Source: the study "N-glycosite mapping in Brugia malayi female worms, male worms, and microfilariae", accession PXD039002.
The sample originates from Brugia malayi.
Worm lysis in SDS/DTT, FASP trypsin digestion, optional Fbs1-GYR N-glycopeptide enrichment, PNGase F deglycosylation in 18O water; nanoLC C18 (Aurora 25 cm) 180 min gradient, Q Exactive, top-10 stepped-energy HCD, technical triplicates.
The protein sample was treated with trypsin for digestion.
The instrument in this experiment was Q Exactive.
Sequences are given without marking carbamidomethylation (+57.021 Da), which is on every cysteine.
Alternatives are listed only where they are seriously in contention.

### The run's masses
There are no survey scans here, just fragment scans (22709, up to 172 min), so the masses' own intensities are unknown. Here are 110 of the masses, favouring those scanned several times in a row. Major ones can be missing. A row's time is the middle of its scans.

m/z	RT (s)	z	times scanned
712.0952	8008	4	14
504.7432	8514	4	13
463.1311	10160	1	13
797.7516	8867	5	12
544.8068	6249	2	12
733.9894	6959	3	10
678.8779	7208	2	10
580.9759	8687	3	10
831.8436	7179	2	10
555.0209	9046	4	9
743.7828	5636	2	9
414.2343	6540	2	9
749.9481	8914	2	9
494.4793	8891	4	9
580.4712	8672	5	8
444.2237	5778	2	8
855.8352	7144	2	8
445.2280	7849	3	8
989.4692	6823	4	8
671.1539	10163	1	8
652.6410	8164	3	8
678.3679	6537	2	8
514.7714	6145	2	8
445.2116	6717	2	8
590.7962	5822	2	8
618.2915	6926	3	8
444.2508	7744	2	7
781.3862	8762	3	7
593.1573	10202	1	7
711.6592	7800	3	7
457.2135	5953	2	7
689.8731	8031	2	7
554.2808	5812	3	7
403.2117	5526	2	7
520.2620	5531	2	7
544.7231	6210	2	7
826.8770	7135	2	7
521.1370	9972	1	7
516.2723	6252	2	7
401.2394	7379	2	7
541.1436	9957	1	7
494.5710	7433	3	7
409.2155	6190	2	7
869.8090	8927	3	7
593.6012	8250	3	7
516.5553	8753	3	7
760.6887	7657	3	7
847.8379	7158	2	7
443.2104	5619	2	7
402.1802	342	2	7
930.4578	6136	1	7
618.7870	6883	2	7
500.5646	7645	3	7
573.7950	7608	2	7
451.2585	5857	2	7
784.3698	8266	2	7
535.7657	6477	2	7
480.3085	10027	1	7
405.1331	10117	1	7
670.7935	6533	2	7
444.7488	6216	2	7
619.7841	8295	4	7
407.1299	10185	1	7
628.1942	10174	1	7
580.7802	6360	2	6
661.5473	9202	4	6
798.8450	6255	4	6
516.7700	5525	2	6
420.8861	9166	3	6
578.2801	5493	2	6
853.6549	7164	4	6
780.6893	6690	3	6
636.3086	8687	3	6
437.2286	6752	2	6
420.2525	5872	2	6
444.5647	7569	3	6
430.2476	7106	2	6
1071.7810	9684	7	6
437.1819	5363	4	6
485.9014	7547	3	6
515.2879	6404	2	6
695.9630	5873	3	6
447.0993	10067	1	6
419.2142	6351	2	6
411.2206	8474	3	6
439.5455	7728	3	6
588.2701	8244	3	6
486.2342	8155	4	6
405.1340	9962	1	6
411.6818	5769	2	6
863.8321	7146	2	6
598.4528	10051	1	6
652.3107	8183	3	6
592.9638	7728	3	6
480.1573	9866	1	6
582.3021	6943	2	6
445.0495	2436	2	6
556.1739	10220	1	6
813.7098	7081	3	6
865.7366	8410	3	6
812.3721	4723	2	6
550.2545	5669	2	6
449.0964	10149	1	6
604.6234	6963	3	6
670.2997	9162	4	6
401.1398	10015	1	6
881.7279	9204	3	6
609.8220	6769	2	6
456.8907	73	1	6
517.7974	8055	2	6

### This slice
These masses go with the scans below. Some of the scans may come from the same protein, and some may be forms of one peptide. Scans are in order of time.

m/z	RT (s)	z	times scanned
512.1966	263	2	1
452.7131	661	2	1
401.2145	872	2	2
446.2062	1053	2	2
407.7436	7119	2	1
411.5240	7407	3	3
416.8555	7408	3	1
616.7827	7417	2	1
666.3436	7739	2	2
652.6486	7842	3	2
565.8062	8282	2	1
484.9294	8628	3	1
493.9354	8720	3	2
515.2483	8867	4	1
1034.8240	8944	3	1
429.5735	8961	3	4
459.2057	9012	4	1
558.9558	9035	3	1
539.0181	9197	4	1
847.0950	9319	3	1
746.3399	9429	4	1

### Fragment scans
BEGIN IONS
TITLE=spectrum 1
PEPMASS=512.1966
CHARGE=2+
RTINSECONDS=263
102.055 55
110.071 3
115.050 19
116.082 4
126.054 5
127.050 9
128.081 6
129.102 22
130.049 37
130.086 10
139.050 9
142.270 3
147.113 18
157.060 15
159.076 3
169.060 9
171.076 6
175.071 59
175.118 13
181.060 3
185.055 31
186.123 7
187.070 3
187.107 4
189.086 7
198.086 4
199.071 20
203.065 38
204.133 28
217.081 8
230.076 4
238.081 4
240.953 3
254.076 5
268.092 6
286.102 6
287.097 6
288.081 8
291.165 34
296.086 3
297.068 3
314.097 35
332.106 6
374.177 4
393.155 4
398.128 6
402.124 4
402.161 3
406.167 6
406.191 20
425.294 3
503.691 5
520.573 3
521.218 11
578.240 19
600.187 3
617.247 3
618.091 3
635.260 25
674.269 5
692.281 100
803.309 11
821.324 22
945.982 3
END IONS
Matches:
1. DSEGGGN[Deamidated]DSGK [very high]
From: Major antigen, putative (Bma-lfi-1.1, A0A4E9FCT2)
Matched peaks: y1 147.113, y2 204.133, y3 291.165, y4 406.191, y5 521.218, y6 578.240, y7 635.260, y8 692.281, y9 821.324, b2 203.065, b3 332.106, y1-H2O 129.102, y1-NH3 130.086, y2-H2O 186.123, y2-NH3 187.107, y7-H2O 617.247, y8-H2O 674.269, y9-H2O 803.309, y9-H2O++ 402.161, b2-H2O 185.055, b3-H2O 314.097, b7-H2O 600.187, a2 175.071, int(GG) 115.050, int(EG-CO) 159.076, int(EG-H2O) 169.060, int(EG) 187.070, int(SE-CO) 189.086, int(SE-H2O) 199.071, int(SE) 217.081, int(GGN[Deamidated]) 230.076, int(GGGN[Deamidated]) 287.097, int(GN[Deamidated]D) 288.081, imm(E) 102.055

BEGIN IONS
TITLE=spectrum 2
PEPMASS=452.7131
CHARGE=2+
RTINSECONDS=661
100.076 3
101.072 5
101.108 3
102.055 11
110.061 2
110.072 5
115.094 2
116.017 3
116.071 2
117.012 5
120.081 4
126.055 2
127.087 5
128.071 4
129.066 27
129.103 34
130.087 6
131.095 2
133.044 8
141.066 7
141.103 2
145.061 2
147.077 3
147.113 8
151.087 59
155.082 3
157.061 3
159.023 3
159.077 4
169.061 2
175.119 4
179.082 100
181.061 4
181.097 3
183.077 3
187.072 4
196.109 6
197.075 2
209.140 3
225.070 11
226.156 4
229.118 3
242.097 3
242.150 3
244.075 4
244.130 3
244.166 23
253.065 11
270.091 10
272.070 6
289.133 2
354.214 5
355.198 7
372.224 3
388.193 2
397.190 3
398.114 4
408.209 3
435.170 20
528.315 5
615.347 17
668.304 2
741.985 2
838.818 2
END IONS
Matches:
1. ECSGVQPK [very high]
From: NADH dehydrogenase [ubiquinone] 1 alpha subcomplex subunit 2 (Bm6962, A0A0J9XKE0)
Matched peaks: y1 147.113, y2 244.166, y3 372.224, y5 528.315, y6 615.347, y7++ 388.193, y1-H2O 129.103, y1-NH3 130.087, y2-H2O 226.156, y3-H2O 354.214, y3-NH3 355.198, b2-H2O 272.070, a1 102.055, imm(Q) 101.072, imm(K) 101.108, imm(C(cam)) 133.044

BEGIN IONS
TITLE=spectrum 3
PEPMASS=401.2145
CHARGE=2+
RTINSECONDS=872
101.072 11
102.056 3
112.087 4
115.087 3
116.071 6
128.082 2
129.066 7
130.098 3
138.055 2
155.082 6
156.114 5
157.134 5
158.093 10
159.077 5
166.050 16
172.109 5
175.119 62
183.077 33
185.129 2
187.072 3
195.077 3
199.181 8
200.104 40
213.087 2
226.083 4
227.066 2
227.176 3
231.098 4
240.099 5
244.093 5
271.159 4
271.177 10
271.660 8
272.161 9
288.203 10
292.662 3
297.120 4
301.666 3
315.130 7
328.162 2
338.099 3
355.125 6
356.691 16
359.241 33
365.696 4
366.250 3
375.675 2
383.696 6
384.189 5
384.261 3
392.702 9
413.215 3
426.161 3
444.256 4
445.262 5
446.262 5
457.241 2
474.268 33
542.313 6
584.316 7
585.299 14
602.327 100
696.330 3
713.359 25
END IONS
Matches:
1. AQQDAIR [very high]
From: BMA-MTCH-1, isoform c (Bma-mtch-1, A0A1I9G3L3)
Matched peaks: y1 175.119, y2 288.203, y3 359.241, y4 474.268, y5 602.327, y5++ 301.666, y6++ 365.696, b2 200.104, b3 328.162, y1-NH3 158.093, y2-NH3 271.177, y4-NH3 457.241, y5-H2O 584.316, y5-NH3 585.299, y5-H2O++ 292.662, y6-NH3 713.359, y6-H2O++ 356.691, b2-NH3 183.077, b4-NH3 426.161, a2 172.109, parent-NH3++ 392.702, int(AI-CO) 157.134, int(DA-CO) 159.077, int(AI) 185.129, int(DA) 187.072, int(QD) 244.093, int(QDA) 315.130, imm(Q) 101.072, imm(R-NH3) 112.087

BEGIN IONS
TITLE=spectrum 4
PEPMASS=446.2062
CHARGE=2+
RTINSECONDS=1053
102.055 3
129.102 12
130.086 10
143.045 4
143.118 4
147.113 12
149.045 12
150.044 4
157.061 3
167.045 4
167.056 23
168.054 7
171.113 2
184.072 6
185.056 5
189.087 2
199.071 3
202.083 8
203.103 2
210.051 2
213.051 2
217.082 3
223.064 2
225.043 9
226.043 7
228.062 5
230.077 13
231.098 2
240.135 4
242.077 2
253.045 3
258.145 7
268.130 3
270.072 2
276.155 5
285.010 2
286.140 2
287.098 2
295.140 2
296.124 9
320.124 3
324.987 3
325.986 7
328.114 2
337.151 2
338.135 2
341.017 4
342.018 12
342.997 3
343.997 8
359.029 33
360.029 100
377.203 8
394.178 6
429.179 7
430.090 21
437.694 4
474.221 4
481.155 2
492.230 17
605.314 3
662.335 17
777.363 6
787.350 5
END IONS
Matches:
1. NDGIDTEK [very high]
From: Cathepsin L-like (Bma-cpl-1.1, Q75PZ5)
Matched peaks: y1 147.113, y2 276.155, y3 377.203, y4 492.230, y5 605.314, y6 662.335, y7 777.363, b2 230.077, b3 287.098, y1-H2O 129.102, y1-NH3 130.086, y2-H2O 258.145, y4-H2O 474.221, b2-NH3 213.051, b3-NH3 270.072, a2 202.083, parent-NH3++ 437.694, int(DGI) 286.140, imm(E) 102.055

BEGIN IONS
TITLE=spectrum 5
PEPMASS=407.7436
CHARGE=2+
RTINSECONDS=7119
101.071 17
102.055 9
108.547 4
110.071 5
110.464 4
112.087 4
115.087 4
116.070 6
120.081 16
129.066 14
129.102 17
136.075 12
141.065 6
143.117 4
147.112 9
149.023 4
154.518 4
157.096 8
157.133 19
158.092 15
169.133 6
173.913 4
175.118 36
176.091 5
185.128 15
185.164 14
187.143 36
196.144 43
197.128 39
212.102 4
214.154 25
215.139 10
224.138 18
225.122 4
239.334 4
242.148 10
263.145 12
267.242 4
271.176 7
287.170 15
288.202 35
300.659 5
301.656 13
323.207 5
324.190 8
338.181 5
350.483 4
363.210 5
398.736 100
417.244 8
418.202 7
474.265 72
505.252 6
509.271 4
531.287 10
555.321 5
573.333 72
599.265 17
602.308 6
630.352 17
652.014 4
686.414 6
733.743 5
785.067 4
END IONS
Matches:
1. QIVGELR [very high]
From: F-actin-capping protein subunit beta (bma-cap-2, A0A0H5S6L4)
Matched peaks: y1 175.118, y2 288.202, y3 417.244, y4 474.265, y5 573.333, y5++ 287.170, y6 686.414, b2 242.148, y1-NH3 158.092, y2-NH3 271.176, y5-H2O 555.321, b2-H2O 224.138, b2-NH3 225.122, b3-H2O 323.207, b3-NH3 324.190, b5-H2O 509.271, a1 101.071, a2 214.154, parent-H2O++ 398.736, int(VG-CO) 129.102, int(VG) 157.096, imm(E) 102.055, imm(R-NH3) 112.087

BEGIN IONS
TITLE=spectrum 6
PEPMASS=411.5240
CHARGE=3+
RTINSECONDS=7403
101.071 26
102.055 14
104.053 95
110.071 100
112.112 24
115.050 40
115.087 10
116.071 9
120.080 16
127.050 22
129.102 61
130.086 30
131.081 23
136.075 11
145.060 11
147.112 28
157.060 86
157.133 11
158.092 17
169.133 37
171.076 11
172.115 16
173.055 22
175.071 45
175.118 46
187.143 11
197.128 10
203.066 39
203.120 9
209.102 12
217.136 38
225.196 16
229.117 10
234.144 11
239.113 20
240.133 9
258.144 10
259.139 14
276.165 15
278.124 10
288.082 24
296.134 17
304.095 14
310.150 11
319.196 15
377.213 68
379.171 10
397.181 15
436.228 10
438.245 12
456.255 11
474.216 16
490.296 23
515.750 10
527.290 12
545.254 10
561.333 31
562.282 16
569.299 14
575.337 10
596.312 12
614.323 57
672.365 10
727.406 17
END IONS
Matches:
1. SDGDMISAHTAK [very high]
From: Major antigen, putative (Bma-lfi-1.1, A0A4E9FCT2)
Matched peaks: y1 147.112, y3 319.196, y4 456.255, y5 527.290, y6 614.323, y7 727.406, y10++ 515.750, b2 203.066, y1-H2O 129.102, y1-NH3 130.086, y4-H2O 438.245, y6-H2O 596.312, a2 175.071, int(SAH-H2O) 278.124, int(DGD) 288.082, int(SAH) 296.134, int(GDM) 304.095, int(AHT) 310.150, int(SAHT) 397.181, imm(M) 104.053, imm(H) 110.071

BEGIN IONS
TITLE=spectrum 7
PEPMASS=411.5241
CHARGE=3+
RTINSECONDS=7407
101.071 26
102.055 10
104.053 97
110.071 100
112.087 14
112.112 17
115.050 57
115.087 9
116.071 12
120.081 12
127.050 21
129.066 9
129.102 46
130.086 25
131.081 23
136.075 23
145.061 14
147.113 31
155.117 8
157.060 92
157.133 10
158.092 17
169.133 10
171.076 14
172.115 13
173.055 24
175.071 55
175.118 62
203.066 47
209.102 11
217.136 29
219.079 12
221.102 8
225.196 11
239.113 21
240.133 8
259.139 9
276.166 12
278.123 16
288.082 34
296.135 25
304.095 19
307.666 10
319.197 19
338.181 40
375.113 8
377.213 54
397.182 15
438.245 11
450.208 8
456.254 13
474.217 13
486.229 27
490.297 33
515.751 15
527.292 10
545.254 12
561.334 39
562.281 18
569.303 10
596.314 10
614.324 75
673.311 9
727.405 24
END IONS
Same precursor as scan 6 and at about the same time. The peaks in common include that scan's b2, y1, y3, y4, y5, y6, y7 and y10++.
Matches:
1. SDGDMISAHTAK [very high]
From: Major antigen, putative (Bma-lfi-1.1, A0A4E9FCT2)
Matched peaks: y1 147.113, y3 319.197, y4 456.254, y5 527.292, y6 614.324, y6++ 307.666, y7 727.405, y10++ 515.751, b2 203.066, b4 375.113, y1-H2O 129.102, y1-NH3 130.086, y4-H2O 438.245, y6-H2O 596.314, a2 175.071, int(SAH-H2O) 278.123, int(DGD) 288.082, int(SAH) 296.135, int(GDM) 304.095, int(SAHT) 397.182, imm(M) 104.053, imm(H) 110.071

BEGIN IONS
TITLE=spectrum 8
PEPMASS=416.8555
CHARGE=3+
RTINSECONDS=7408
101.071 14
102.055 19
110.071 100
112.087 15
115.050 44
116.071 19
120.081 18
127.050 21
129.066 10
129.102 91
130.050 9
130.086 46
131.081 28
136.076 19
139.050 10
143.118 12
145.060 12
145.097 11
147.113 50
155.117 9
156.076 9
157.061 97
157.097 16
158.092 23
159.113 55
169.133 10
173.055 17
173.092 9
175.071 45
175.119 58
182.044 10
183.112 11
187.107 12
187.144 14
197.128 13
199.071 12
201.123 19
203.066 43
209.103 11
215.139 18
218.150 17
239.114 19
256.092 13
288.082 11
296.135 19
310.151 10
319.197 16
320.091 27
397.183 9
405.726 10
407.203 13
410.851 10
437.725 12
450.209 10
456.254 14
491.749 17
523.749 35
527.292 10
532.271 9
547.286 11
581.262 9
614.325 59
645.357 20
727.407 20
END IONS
Compared with scan 7, this peptide measures about 15.99 Da heavier. Recurring here: scan 7's b2, y1, y3, y4, y5, y6 and y7. Moved by the same mass, divided by the ion's charge: that scan's y10++ to 523.749.
Matches:
1. SDGDM[Oxidation]ISAHTAK [very high]
From: Major antigen, putative (Bma-lfi-1.1, A0A4E9FCT2)
Matched peaks: y1 147.113, y2 218.150, y3 319.197, y4 456.254, y5 527.292, y6 614.325, y7 727.407, y8++ 437.725, y10++ 523.749, y11++ 581.262, b2 203.066, y1-H2O 129.102, y1-NH3 130.086, y2-NH3 201.123, y8-CH4SO++ 405.726, y10-CH4SO++ 491.749, a2 175.071, parent-H2O+++ 410.851, int(DGD) 288.082, int(SAH) 296.135, int(AHT) 310.151, int(GDM[Oxidation]) 320.091, int(SAHT) 397.183, imm(H) 110.071

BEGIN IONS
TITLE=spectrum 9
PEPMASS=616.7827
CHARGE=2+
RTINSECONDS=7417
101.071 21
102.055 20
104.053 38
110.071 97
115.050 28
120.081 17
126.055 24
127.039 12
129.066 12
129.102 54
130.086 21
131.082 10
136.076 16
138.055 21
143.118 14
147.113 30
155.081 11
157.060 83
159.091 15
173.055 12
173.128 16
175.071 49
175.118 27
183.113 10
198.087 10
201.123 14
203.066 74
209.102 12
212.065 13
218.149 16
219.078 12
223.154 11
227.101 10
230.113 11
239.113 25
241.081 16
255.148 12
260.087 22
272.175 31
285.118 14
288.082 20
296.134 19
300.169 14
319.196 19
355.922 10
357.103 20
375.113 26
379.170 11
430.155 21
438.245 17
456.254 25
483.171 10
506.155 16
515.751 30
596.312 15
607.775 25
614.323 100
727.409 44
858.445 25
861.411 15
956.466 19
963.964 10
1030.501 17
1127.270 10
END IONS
The same neutral mass as scan 7, in a different charge state and at about the same time. Shared peaks include scan 7's b2, b4, y1, y3, y4, y6, y7 and y10++.
Matches:
1. SDGDMISAHTAK [very high]
From: Major antigen, putative (Bma-lfi-1.1, A0A4E9FCT2)
Matched peaks: y1 147.113, y2 218.149, y3 319.196, y4 456.254, y6 614.323, y7 727.409, y8 858.445, y10 1030.501, y10++ 515.751, b2 203.066, b3 260.087, b4 375.113, b5 506.155, y1-H2O 129.102, y1-NH3 130.086, y2-NH3 201.123, y4-H2O 438.245, y6-H2O 596.312, b4-H2O 357.103, a2 175.071, parent-H2O++ 607.775, int(DG) 173.055, int(AH) 209.102, int(HT) 239.113, int(DGD) 288.082, int(SAH) 296.134, imm(M) 104.053, imm(H) 110.071

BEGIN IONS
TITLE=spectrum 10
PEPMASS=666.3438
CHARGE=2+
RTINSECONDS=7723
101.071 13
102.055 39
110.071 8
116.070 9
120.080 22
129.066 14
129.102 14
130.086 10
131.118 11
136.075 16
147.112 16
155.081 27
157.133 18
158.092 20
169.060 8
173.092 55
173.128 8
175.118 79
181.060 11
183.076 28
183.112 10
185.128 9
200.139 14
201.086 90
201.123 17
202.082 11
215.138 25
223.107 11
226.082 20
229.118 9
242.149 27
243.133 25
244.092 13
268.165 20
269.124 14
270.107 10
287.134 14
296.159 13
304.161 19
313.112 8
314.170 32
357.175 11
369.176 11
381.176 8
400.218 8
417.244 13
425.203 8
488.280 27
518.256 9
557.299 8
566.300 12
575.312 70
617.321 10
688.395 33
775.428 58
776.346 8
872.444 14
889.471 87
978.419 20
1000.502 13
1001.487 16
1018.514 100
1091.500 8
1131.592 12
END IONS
Matches:
1. EAIENSLSALER [very high]
From: Major antigen, putative (Bma-lfi-1.1, A0A4E9FCT2)
Matched peaks: y1 175.118, y2 304.161, y3 417.244, y4 488.280, y5 575.312, y6 688.395, y7 775.428, y8 889.471, y9 1018.514, y10 1131.592, y10++ 566.300, b2 201.086, b3 314.170, y1-NH3 158.092, y2-NH3 287.134, y3-NH3 400.218, y5-H2O 557.299, y8-NH3 872.444, y9-H2O 1000.502, y9-NH3 1001.487, b2-H2O 183.076, b3-H2O 296.159, b4-H2O 425.203, a1 102.055, a2 173.092, int(AI-CO) 157.133, int(SL-CO) 173.128, int(SL-H2O) 183.112, int(AI) 185.128, int(SL) 201.123, int(NS) 202.082, int(IE-CO) 215.138, int(EN-H2O) 226.082, int(IE) 243.133, int(EN) 244.092, int(IEN) 357.175

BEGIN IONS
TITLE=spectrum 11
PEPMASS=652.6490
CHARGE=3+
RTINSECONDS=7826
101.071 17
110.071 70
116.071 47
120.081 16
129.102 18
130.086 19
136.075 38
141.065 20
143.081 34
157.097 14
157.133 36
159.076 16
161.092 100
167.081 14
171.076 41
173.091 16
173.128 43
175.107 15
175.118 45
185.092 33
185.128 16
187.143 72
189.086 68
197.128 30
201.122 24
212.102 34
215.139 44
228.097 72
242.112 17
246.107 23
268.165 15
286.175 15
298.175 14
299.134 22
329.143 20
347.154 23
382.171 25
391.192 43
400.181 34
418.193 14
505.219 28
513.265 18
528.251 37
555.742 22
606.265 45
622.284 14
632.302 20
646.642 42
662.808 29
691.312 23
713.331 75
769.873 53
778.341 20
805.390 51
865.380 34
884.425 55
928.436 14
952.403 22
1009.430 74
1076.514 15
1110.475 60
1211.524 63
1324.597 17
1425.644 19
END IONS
Matches:
1. TSGTAITLTTGSSSYHSER [very high]
From: Major antigen, putative (Bma-lfi-1.1, A0A4E9FCT2)
Matched peaks: y1 175.118, y3 391.192, y4 528.251, y5 691.312, y6 778.341, y7 865.380, y8 952.403, y9 1009.430, y9++ 505.219, y10 1110.475, y10++ 555.742, y11 1211.524, y11++ 606.265, y12 1324.597, y12++ 662.808, y13 1425.644, y13++ 713.331, y14++ 769.873, y15++ 805.390, y17++ 884.425, b2 189.086, b3 246.107, b4 347.154, b5 418.193, b2-H2O 171.076, b3-H2O 228.097, b4-H2O 329.143, b5-H2O 400.181, b6-H2O 513.265, a2 161.092, parent-H2O+++ 646.642, int(GT-H2O) 141.065, int(AI-CO) 157.133, int(GT) 159.076, int(TA) 173.091, int(AI) 185.128, int(IT-CO) 187.143, int(IT-H2O) 197.128, int(IT) 215.139, int(TAI-H2O) 268.165, int(TAI) 286.175, imm(H) 110.071, imm(Y) 136.075

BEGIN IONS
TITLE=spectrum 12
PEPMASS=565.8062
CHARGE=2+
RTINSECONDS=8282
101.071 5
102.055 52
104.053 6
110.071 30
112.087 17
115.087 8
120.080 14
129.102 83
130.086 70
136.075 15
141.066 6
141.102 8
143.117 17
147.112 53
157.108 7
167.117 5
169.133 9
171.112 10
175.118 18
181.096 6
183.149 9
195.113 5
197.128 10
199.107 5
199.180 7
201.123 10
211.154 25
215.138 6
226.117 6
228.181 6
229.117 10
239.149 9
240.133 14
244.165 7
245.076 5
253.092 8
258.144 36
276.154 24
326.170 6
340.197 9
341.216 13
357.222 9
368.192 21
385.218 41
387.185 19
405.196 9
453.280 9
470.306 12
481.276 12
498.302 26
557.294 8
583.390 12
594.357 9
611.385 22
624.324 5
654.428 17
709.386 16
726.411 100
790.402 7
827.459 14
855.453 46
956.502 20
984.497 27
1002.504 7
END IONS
Matches:
1. RVEILDEEK [very high]
From: Major antigen, putative (Bma-lfi-1.1, A0A4E9FCT2)
Matched peaks: y1 147.112, y2 276.154, y3 405.196, b3 385.218, b4 498.302, b5 611.385, b6 726.411, b7 855.453, b8 984.497, y1-H2O 129.102, y1-NH3 130.086, y2-H2O 258.144, y3-H2O 387.185, b2-NH3 239.149, b3-NH3 368.192, b4-NH3 481.276, b5-NH3 594.357, b6-NH3 709.386, a2 228.181, a3 357.222, a4 470.306, a5 583.390, a7 827.459, a8 956.502, parent-NH3++ 557.294, int(VE-CO) 201.123, int(VE) 229.117, int(DE) 245.076, imm(E) 102.055, imm(R-NH3) 112.087

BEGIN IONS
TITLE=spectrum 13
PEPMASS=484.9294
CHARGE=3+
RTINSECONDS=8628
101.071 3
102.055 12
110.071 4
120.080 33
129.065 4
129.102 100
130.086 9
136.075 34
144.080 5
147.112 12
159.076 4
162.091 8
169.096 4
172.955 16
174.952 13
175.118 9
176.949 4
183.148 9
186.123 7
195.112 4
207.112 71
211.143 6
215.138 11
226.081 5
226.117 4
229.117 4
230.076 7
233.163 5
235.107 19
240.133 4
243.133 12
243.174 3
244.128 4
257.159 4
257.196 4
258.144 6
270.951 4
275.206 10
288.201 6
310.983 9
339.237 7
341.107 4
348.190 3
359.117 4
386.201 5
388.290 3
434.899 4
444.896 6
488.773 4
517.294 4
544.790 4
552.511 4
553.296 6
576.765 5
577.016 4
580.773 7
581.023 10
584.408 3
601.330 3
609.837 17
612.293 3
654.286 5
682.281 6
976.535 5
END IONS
Matches:
1. SFIENDYVPLKK [very high]
From: NADH dehydrogenase [ubiquinone] 1 alpha subcomplex subunit 2 (Bm6962, A0A0J9XKE0)
Matched peaks: y1 147.112, y2 275.206, y3 388.290, y4++ 243.174, y5 584.408, y8 976.535, y8++ 488.773, y9++ 553.296, y10++ 609.837, b2 235.107, b3 348.190, y1-H2O 129.102, y1-NH3 130.086, y2-H2O 257.196, a2 207.112, int(PLK) 339.237, int(END-H2O) 341.107, int(END) 359.117, imm(E) 102.055, imm(F) 120.080, imm(Y) 136.075

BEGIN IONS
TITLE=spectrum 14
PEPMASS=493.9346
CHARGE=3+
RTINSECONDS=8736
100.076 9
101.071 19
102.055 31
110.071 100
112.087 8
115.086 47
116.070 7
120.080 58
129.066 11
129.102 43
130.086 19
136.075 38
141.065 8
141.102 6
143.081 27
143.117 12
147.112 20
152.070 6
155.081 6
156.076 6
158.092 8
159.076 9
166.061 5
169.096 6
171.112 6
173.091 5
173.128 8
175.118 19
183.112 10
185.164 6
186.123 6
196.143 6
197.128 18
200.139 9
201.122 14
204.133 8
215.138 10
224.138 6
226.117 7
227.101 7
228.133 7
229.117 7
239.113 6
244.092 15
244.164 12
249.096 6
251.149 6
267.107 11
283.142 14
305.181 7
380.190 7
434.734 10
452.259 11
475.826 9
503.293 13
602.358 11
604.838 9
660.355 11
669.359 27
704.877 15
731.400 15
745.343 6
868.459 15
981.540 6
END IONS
Matches:
1. AAENILHEVSLQR [very high]
From: Major antigen, putative (Bma-lfi-1.1, A0A4E9FCT2)
Matched peaks: y1 175.118, y4 503.293, y5 602.358, y6 731.400, y7 868.459, y7++ 434.734, y8 981.540, y10++ 604.838, y11++ 669.359, y12++ 704.877, b2 143.081, y1-NH3 158.092, y11-H2O++ 660.355, a2 115.086, int(LHE) 380.190, imm(Q) 101.071, imm(E) 102.055, imm(H) 110.071, imm(R-NH3) 112.087

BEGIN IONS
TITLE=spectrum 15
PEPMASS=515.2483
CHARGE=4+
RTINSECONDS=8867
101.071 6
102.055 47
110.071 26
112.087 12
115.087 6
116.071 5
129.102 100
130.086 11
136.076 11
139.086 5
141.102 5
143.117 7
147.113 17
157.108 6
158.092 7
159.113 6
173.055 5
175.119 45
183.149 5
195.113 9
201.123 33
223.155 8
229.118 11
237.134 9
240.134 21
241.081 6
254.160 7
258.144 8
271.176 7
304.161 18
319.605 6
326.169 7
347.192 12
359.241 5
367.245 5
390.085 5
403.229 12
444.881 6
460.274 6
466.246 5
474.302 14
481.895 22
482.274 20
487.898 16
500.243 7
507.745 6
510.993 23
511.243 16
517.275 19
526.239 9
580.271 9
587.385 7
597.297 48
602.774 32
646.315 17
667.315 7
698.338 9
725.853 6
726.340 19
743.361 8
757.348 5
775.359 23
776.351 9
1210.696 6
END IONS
Matches:
1. RPLDDEKGDEKEENVER [very high]
From: a variant or close relative of Bm9249 (Bm9249, A0A0H5SI32)
Matched peaks: y1 175.119, y2 304.161, y3 403.229, y4 517.275, y5 646.315, y6 775.359, y10++ 602.774, y11+++ 444.881, y12+++ 487.898, y13+++ 526.239, b2 254.160, b3 367.245, b4 482.274, b5 597.297, b6 726.340, y1-H2O 157.108, y1-NH3 158.092, y4-NH3 500.243, y6-H2O 757.348, y8-H2O++ 507.745, b2-NH3 237.134, b5-NH3 580.271, parent-NH3++++ 510.993, int(GD) 173.055, int(LD-CO) 201.123, int(LD) 229.118, int(EK-H2O) 240.134, int(EK) 258.144, int(PLD) 326.169, int(PLDDEK) 698.338, imm(E) 102.055, imm(R-NH3) 112.087, parent-NH3++++ iso1 511.243

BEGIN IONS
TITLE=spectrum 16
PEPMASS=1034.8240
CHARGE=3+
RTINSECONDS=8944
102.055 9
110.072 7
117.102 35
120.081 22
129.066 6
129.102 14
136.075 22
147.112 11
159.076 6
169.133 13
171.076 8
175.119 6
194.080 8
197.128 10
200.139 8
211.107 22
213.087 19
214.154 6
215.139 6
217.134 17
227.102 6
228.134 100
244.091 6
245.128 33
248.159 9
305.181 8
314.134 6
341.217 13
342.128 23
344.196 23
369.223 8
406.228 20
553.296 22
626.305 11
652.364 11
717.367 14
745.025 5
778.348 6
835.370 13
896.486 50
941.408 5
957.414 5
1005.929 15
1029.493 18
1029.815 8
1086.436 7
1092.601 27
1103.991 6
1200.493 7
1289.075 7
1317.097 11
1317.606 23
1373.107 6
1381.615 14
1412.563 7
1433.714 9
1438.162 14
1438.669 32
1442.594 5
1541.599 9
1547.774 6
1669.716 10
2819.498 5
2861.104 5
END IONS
Matches:
1. VQIEGGDDQNRVDENPDEPVPFVFTGTK [very high]
From: Bm9249 (Bm9249, A0A0H5SI32)
Matched peaks: y1 147.112, y2 248.159, y3 305.181, y4 406.228, y5 553.296, y6 652.364, y8 896.486, y10 1092.601, y13 1433.714, y13++ 717.367, y14 1547.774, y24++ 1317.097, y25++ 1381.615, y26++ 1438.162, b2 228.134, b3 341.217, b14++ 778.348, b15 1669.716, b15++ 835.370, b17++ 941.408, b18++ 1005.929, b20++ 1103.991, y1-H2O 129.102, y25-NH3++ 1373.107, b2-NH3 211.107, a2 200.139, int(TG) 159.076, int(PV-CO) 169.133, int(PV) 197.128, int(PD) 213.087, int(PF-CO) 217.134, int(EP) 227.102, int(DQ) 244.091, int(PF) 245.128, int(PDE) 342.128, int(VPF) 344.196, imm(E) 102.055, imm(F) 120.081, y24++ iso1 1317.606, y26++ iso1 1438.669

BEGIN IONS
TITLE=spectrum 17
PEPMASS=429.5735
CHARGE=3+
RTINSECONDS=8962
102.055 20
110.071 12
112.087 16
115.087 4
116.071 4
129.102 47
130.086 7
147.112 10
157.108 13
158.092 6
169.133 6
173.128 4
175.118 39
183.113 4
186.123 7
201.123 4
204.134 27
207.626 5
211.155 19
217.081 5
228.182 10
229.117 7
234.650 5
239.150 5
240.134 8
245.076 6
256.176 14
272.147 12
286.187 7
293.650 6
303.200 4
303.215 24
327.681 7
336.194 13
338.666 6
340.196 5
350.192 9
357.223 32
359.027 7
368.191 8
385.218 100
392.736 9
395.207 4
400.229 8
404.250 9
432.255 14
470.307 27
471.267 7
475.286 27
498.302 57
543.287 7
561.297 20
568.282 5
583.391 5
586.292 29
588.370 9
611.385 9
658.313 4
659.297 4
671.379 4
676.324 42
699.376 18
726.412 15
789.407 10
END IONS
Compared with scan 12, this peptide measures about 156.10 Da heavier. Recurring here: that scan's b3, b4, b5 and b6. Shifted by that mass: scan 12's y1 to 303.215 (y2 here), y2 to 432.255 (y3 here), y3 to 561.297 (y4 here).
Matches:
1. RVEILDEEKR [very high]
From: Major antigen, putative (Bma-lfi-1.1, A0A4E9FCT2)
Matched peaks: y1 175.118, y2 303.215, y3 432.255, y4 561.297, y5 676.324, y5++ 338.666, y6 789.407, y6++ 395.207, b2 256.176, b3 385.218, b4 498.302, b5 611.385, b6 726.412, y1-H2O 157.108, y1-NH3 158.092, y2-NH3 286.187, y3-H2O++ 207.626, y4-H2O 543.287, y4-H2O++ 272.147, y5-H2O 658.313, y5-NH3 659.297, b2-NH3 239.150, b3-NH3 368.191, a2 228.182, a3 357.223, a4 470.307, a5 583.391, int(VE-CO) 201.123, int(DE-CO) 217.081, int(VE) 229.117, int(DE) 245.076, imm(E) 102.055, imm(R-NH3) 112.087

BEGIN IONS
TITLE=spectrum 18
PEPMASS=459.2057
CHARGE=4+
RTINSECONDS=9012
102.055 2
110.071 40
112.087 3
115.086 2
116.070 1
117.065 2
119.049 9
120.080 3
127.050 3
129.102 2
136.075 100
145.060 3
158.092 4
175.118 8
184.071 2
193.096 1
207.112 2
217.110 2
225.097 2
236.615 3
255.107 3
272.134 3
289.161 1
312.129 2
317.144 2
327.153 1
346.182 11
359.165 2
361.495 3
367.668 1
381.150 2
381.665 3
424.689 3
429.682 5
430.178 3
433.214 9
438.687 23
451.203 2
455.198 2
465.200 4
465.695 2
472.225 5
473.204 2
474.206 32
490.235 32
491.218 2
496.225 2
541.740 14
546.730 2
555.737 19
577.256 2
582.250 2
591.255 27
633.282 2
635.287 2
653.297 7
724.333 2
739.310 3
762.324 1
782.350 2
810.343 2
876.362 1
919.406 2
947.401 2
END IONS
Matches:
1. HSDRHENAYAYGSGNR [very high]
From: Major antigen, putative (Bma-lfi-1.1, A0A4E9FCT2)
Matched peaks: y1 175.118, y2 289.161, y3 346.182, y4 433.214, y4++ 217.110, y5 490.235, y6 653.297, y6++ 327.153, y7 724.333, b2 225.097, b4 496.225, b5 633.282, b5++ 317.144, b6 762.324, b6++ 381.665, b7 876.362, b7++ 438.687, b8 947.401, b8++ 474.206, b9++ 555.737, b10++ 591.255, y1-NH3 158.092, y2-NH3 272.134, y5-H2O 472.225, y5-NH3 473.204, y5-H2O++ 236.615, y6-H2O 635.287, b7-H2O++ 429.682, b7-NH3++ 430.178, b8-H2O++ 465.200, b8-NH3++ 465.695, b9-H2O++ 546.730, b10-H2O++ 582.250, a3 312.129, a8 919.406, int(GS-CO) 117.065, int(GS-H2O) 127.050, int(GS) 145.060, int(SDR) 359.165, int(HEN) 381.150, imm(E) 102.055, imm(H) 110.071, imm(R-NH3) 112.087, imm(Y) 136.075

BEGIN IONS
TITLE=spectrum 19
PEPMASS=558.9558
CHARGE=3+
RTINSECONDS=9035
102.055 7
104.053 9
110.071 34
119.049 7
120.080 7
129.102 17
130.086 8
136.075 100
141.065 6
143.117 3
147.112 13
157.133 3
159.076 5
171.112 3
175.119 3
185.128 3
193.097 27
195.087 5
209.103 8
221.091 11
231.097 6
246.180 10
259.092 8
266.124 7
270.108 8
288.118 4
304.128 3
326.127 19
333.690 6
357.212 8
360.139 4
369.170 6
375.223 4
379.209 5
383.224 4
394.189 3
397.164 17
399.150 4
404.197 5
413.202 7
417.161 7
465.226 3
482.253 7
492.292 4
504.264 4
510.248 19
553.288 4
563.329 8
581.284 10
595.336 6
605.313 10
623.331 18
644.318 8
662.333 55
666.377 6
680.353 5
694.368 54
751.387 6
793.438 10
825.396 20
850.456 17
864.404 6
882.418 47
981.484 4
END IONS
Matches:
1. MGHALLAVGYGTEEVK [very high]
From: Cathepsin L-like (Bma-cpl-1.1, Q75PZ5)
Matched peaks: y1 147.112, y2 246.180, y3 375.223, y4 504.264, y5 605.313, y6 662.333, y7 825.396, y7++ 413.202, y8 882.418, y9 981.484, b3 326.127, b4 397.164, b5 510.248, b6 623.331, b7 694.368, b8 793.438, b9 850.456, y1-H2O 129.102, y1-NH3 130.086, y3-H2O 357.212, y6-H2O 644.318, y7-H2O++ 404.197, y8-H2O 864.404, a4 369.170, a5 482.253, a6 595.336, a7 666.377, int(GT-H2O) 141.065, int(AV-CO) 143.117, int(AL-CO) 157.133, int(GT) 159.076, int(AV) 171.112, int(AL) 185.128, int(GY-CO) 193.097, int(GH) 195.087, int(HA) 209.103, int(GY) 221.091, int(TE) 231.097, int(EE) 259.092, int(GHA) 266.124, int(GTE-H2O) 270.108, int(GTE) 288.118, int(TEE) 360.139, int(GHAL) 379.209, int(GTEE) 417.161, imm(E) 102.055, imm(M) 104.053, imm(H) 110.071, imm(Y) 136.075

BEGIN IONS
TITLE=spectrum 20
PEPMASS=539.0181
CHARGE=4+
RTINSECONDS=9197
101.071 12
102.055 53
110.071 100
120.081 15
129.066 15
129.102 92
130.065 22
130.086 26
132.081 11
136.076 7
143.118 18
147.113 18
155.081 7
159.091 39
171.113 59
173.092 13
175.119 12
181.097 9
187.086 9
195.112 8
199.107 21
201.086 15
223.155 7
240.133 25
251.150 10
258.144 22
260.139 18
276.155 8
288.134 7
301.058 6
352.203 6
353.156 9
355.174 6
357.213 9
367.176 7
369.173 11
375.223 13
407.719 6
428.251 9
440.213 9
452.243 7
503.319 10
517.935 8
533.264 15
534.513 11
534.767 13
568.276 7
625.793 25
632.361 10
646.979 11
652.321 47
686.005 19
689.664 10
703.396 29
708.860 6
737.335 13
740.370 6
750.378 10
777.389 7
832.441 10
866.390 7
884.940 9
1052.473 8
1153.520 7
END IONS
Matches:
1. PTWSQHLGLDDAEAEKVEK [very high]
From: BMA-MTCH-1, isoform c (Bma-mtch-1, A0A1I9G3L3)
Matched peaks: y1 147.113, y2 276.155, y3 375.223, y4 503.319, y5 632.361, y6 703.396, y6++ 352.203, y7 832.441, y8++ 452.243, y12++ 652.321, y13++ 708.860, y14++ 777.389, y16++ 884.940, y18+++ 686.005, b2 199.107, b6 737.335, b6++ 369.173, b10++ 568.276, b11++ 625.793, y1-H2O 129.102, y1-NH3 130.086, y2-H2O 258.144, y3-H2O 357.213, y7-H2O++ 407.719, b2-H2O 181.097, b3-H2O 367.176, a2 171.113, parent-H2O++++ 534.513, parent-NH3++++ 534.767, int(AE-CO) 173.092, int(AE) 201.086, int(HL-CO) 223.155, int(HL) 251.150, int(TW-CO) 260.139, int(TW) 288.134, int(SQH) 353.156, int(AEKV) 428.251, imm(Q) 101.071, imm(E) 102.055, imm(H) 110.071, imm(W) 159.091

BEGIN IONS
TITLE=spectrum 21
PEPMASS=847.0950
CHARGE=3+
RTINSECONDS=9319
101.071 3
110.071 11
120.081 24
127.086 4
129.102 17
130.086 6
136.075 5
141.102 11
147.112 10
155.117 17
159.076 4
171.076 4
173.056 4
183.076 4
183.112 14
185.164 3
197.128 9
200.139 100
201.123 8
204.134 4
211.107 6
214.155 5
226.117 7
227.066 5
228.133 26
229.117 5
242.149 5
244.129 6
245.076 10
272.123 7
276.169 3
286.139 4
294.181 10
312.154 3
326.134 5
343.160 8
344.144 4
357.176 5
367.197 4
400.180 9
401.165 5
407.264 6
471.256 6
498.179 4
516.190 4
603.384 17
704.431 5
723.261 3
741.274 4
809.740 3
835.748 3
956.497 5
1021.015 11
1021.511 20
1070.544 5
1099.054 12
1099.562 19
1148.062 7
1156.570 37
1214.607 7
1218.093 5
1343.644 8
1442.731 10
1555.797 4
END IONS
Matches:
1. NIDGVEDIQLVESNDGHTPVLFK [very high]
From: Bm9249 (Bm9249, A0A0H5SI32)
Matched peaks: y1 147.112, y2 294.181, y3 407.264, y3++ 204.134, y5 603.384, y6 704.431, y11 1214.607, y12 1343.644, y13 1442.731, y14 1555.797, y17++ 956.497, y18++ 1021.015, y19++ 1070.544, y20++ 1099.054, y21++ 1156.570, b2 228.133, b3 343.160, b4 400.180, y1-H2O 129.102, y1-NH3 130.086, y2-H2O 276.169, y21-NH3++ 1148.062, b2-NH3 211.107, b3-NH3 326.134, a2 200.139, int(DG) 173.056, int(PV) 197.128, int(ID-CO) 201.123, int(IQ-CO) 214.155, int(ED-H2O) 227.066, int(ID) 229.117, int(IQ) 242.149, int(ED) 245.076, int(DGV) 272.123, int(IDG) 286.139, int(VED) 344.144, int(DIQ) 357.176, int(DGVE) 401.165, imm(Q) 101.071, imm(H) 110.071, imm(F) 120.081, y18++ iso1 1021.511, y20++ iso1 1099.562

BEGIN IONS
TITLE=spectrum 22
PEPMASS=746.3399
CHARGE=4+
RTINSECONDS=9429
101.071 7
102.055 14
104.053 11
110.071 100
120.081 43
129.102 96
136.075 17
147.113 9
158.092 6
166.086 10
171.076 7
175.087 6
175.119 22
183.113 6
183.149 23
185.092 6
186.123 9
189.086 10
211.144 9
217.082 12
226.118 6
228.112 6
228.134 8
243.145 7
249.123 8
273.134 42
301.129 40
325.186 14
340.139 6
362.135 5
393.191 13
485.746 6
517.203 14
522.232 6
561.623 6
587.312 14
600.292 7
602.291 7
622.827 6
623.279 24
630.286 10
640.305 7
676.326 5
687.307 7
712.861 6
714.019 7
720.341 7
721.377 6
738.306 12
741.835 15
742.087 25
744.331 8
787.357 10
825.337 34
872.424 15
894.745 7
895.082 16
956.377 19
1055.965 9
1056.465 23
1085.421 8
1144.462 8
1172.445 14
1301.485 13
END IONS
Matches:
1. HYSEIGGKPINLDKEESEMSDTESMR [very high]
From: BMA-MTCH-1, isoform c (Bma-mtch-1, A0A1I9G3L3)
Matched peaks: y1 175.119, y3 393.191, y4 522.232, y5 623.279, y6 738.306, y7 825.337, y8 956.377, y9 1085.421, y10 1172.445, y11 1301.485, y18++ 1055.965, y24+++ 894.745, b2 301.129, b4 517.203, b5 630.286, b6 687.307, b7 744.331, b8 872.424, b13++ 712.861, b18+++ 676.326, b21+++ 787.357, y1-NH3 158.092, a2 273.134, a5 602.291, parent-H2O++++ 741.835, parent-NH3++++ 742.087, int(PI-CO) 183.149, int(GK) 186.123, int(SE-CO) 189.086, int(PI) 211.144, int(SE) 217.082, int(IN) 228.134, int(GGK) 243.145, int(PIN) 325.186, imm(E) 102.055, imm(M) 104.053, imm(H) 110.071, imm(Y) 136.075, y24+++ iso1 895.082

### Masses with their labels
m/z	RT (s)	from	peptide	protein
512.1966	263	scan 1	DSEGGGN[Deamidated]DSGK	Bma-lfi-1.1
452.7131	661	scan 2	ECSGVQPK	NADH dehydrogenase [ubiquinone] 1 alpha subcomplex subunit 2 (A0A0J9XKE0)
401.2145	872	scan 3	AQQDAIR	Bma-mtch-1
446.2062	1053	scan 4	NDGIDTEK	Bma-cpl-1.1
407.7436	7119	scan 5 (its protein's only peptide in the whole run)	QIVGELR	bma-cap-2 (rests on one peptide)
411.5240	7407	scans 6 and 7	SDGDMISAHTAK	Bma-lfi-1.1
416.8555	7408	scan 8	SDGDM[Oxidation]ISAHTAK	Bma-lfi-1.1
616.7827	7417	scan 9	SDGDMISAHTAK	Bma-lfi-1.1
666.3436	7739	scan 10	EAIENSLSALER	Bma-lfi-1.1
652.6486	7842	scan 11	TSGTAITLTTGSSSYHSER	Bma-lfi-1.1
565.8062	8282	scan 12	RVEILDEEK	Bma-lfi-1.1
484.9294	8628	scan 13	SFIENDYVPLKK	NADH dehydrogenase [ubiquinone] 1 alpha subcomplex subunit 2 (A0A0J9XKE0)
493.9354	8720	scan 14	AAENILHEVSLQR	Bma-lfi-1.1
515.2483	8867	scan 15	RPLDDEKGDEKEENVER	a variant or close relative of Bm9249 (A0A0H5SI32)
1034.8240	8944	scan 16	VQIEGGDDQNRVDENPDEPVPFVFTGTK	Bm9249 (A0A0H5SI32)
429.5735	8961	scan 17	RVEILDEEKR	Bma-lfi-1.1
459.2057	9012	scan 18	HSDRHENAYAYGSGNR	Bma-lfi-1.1
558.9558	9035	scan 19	MGHALLAVGYGTEEVK	Bma-cpl-1.1
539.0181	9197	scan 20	PTWSQHLGLDDAEAEKVEK	Bma-mtch-1
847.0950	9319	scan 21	NIDGVEDIQLVESNDGHTPVLFK	Bm9249 (A0A0H5SI32)
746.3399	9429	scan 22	HYSEIGGKPINLDKEESEMSDTESMR	Bma-mtch-1

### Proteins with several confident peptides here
- Scans 1, 6, 7, 8, 9, 10, 11, 12, 14, 17 and 18: 8 peptides of Major antigen, putative (Bma-lfi-1.1, A0A4E9FCT2). These scans cover residues 1738-1772 and 1926-1983 of its 2029 residues.
- Scans 2 and 13: 2 peptides of NADH dehydrogenase [ubiquinone] 1 alpha subcomplex subunit 2 (Bm6962, A0A0J9XKE0). These scans cover residues 34-45 and 56-63 of its 99 residues.
- Scans 3, 20 and 22: 3 peptides of BMA-MTCH-1, isoform c (Bma-mtch-1, A0A1I9G3L3). These scans cover residues 2-20, 116-141 and 233-239 of its 350 residues.
- Scans 4 and 19: 2 peptides of Cathepsin L-like (Bma-cpl-1.1, Q75PZ5). These scans cover residues 223-230 and 302-317 of its 371 residues.
- Scans 15, 16 and 21: 3 peptides of Bm9249 (Bm9249, A0A0H5SI32) or of its close relatives.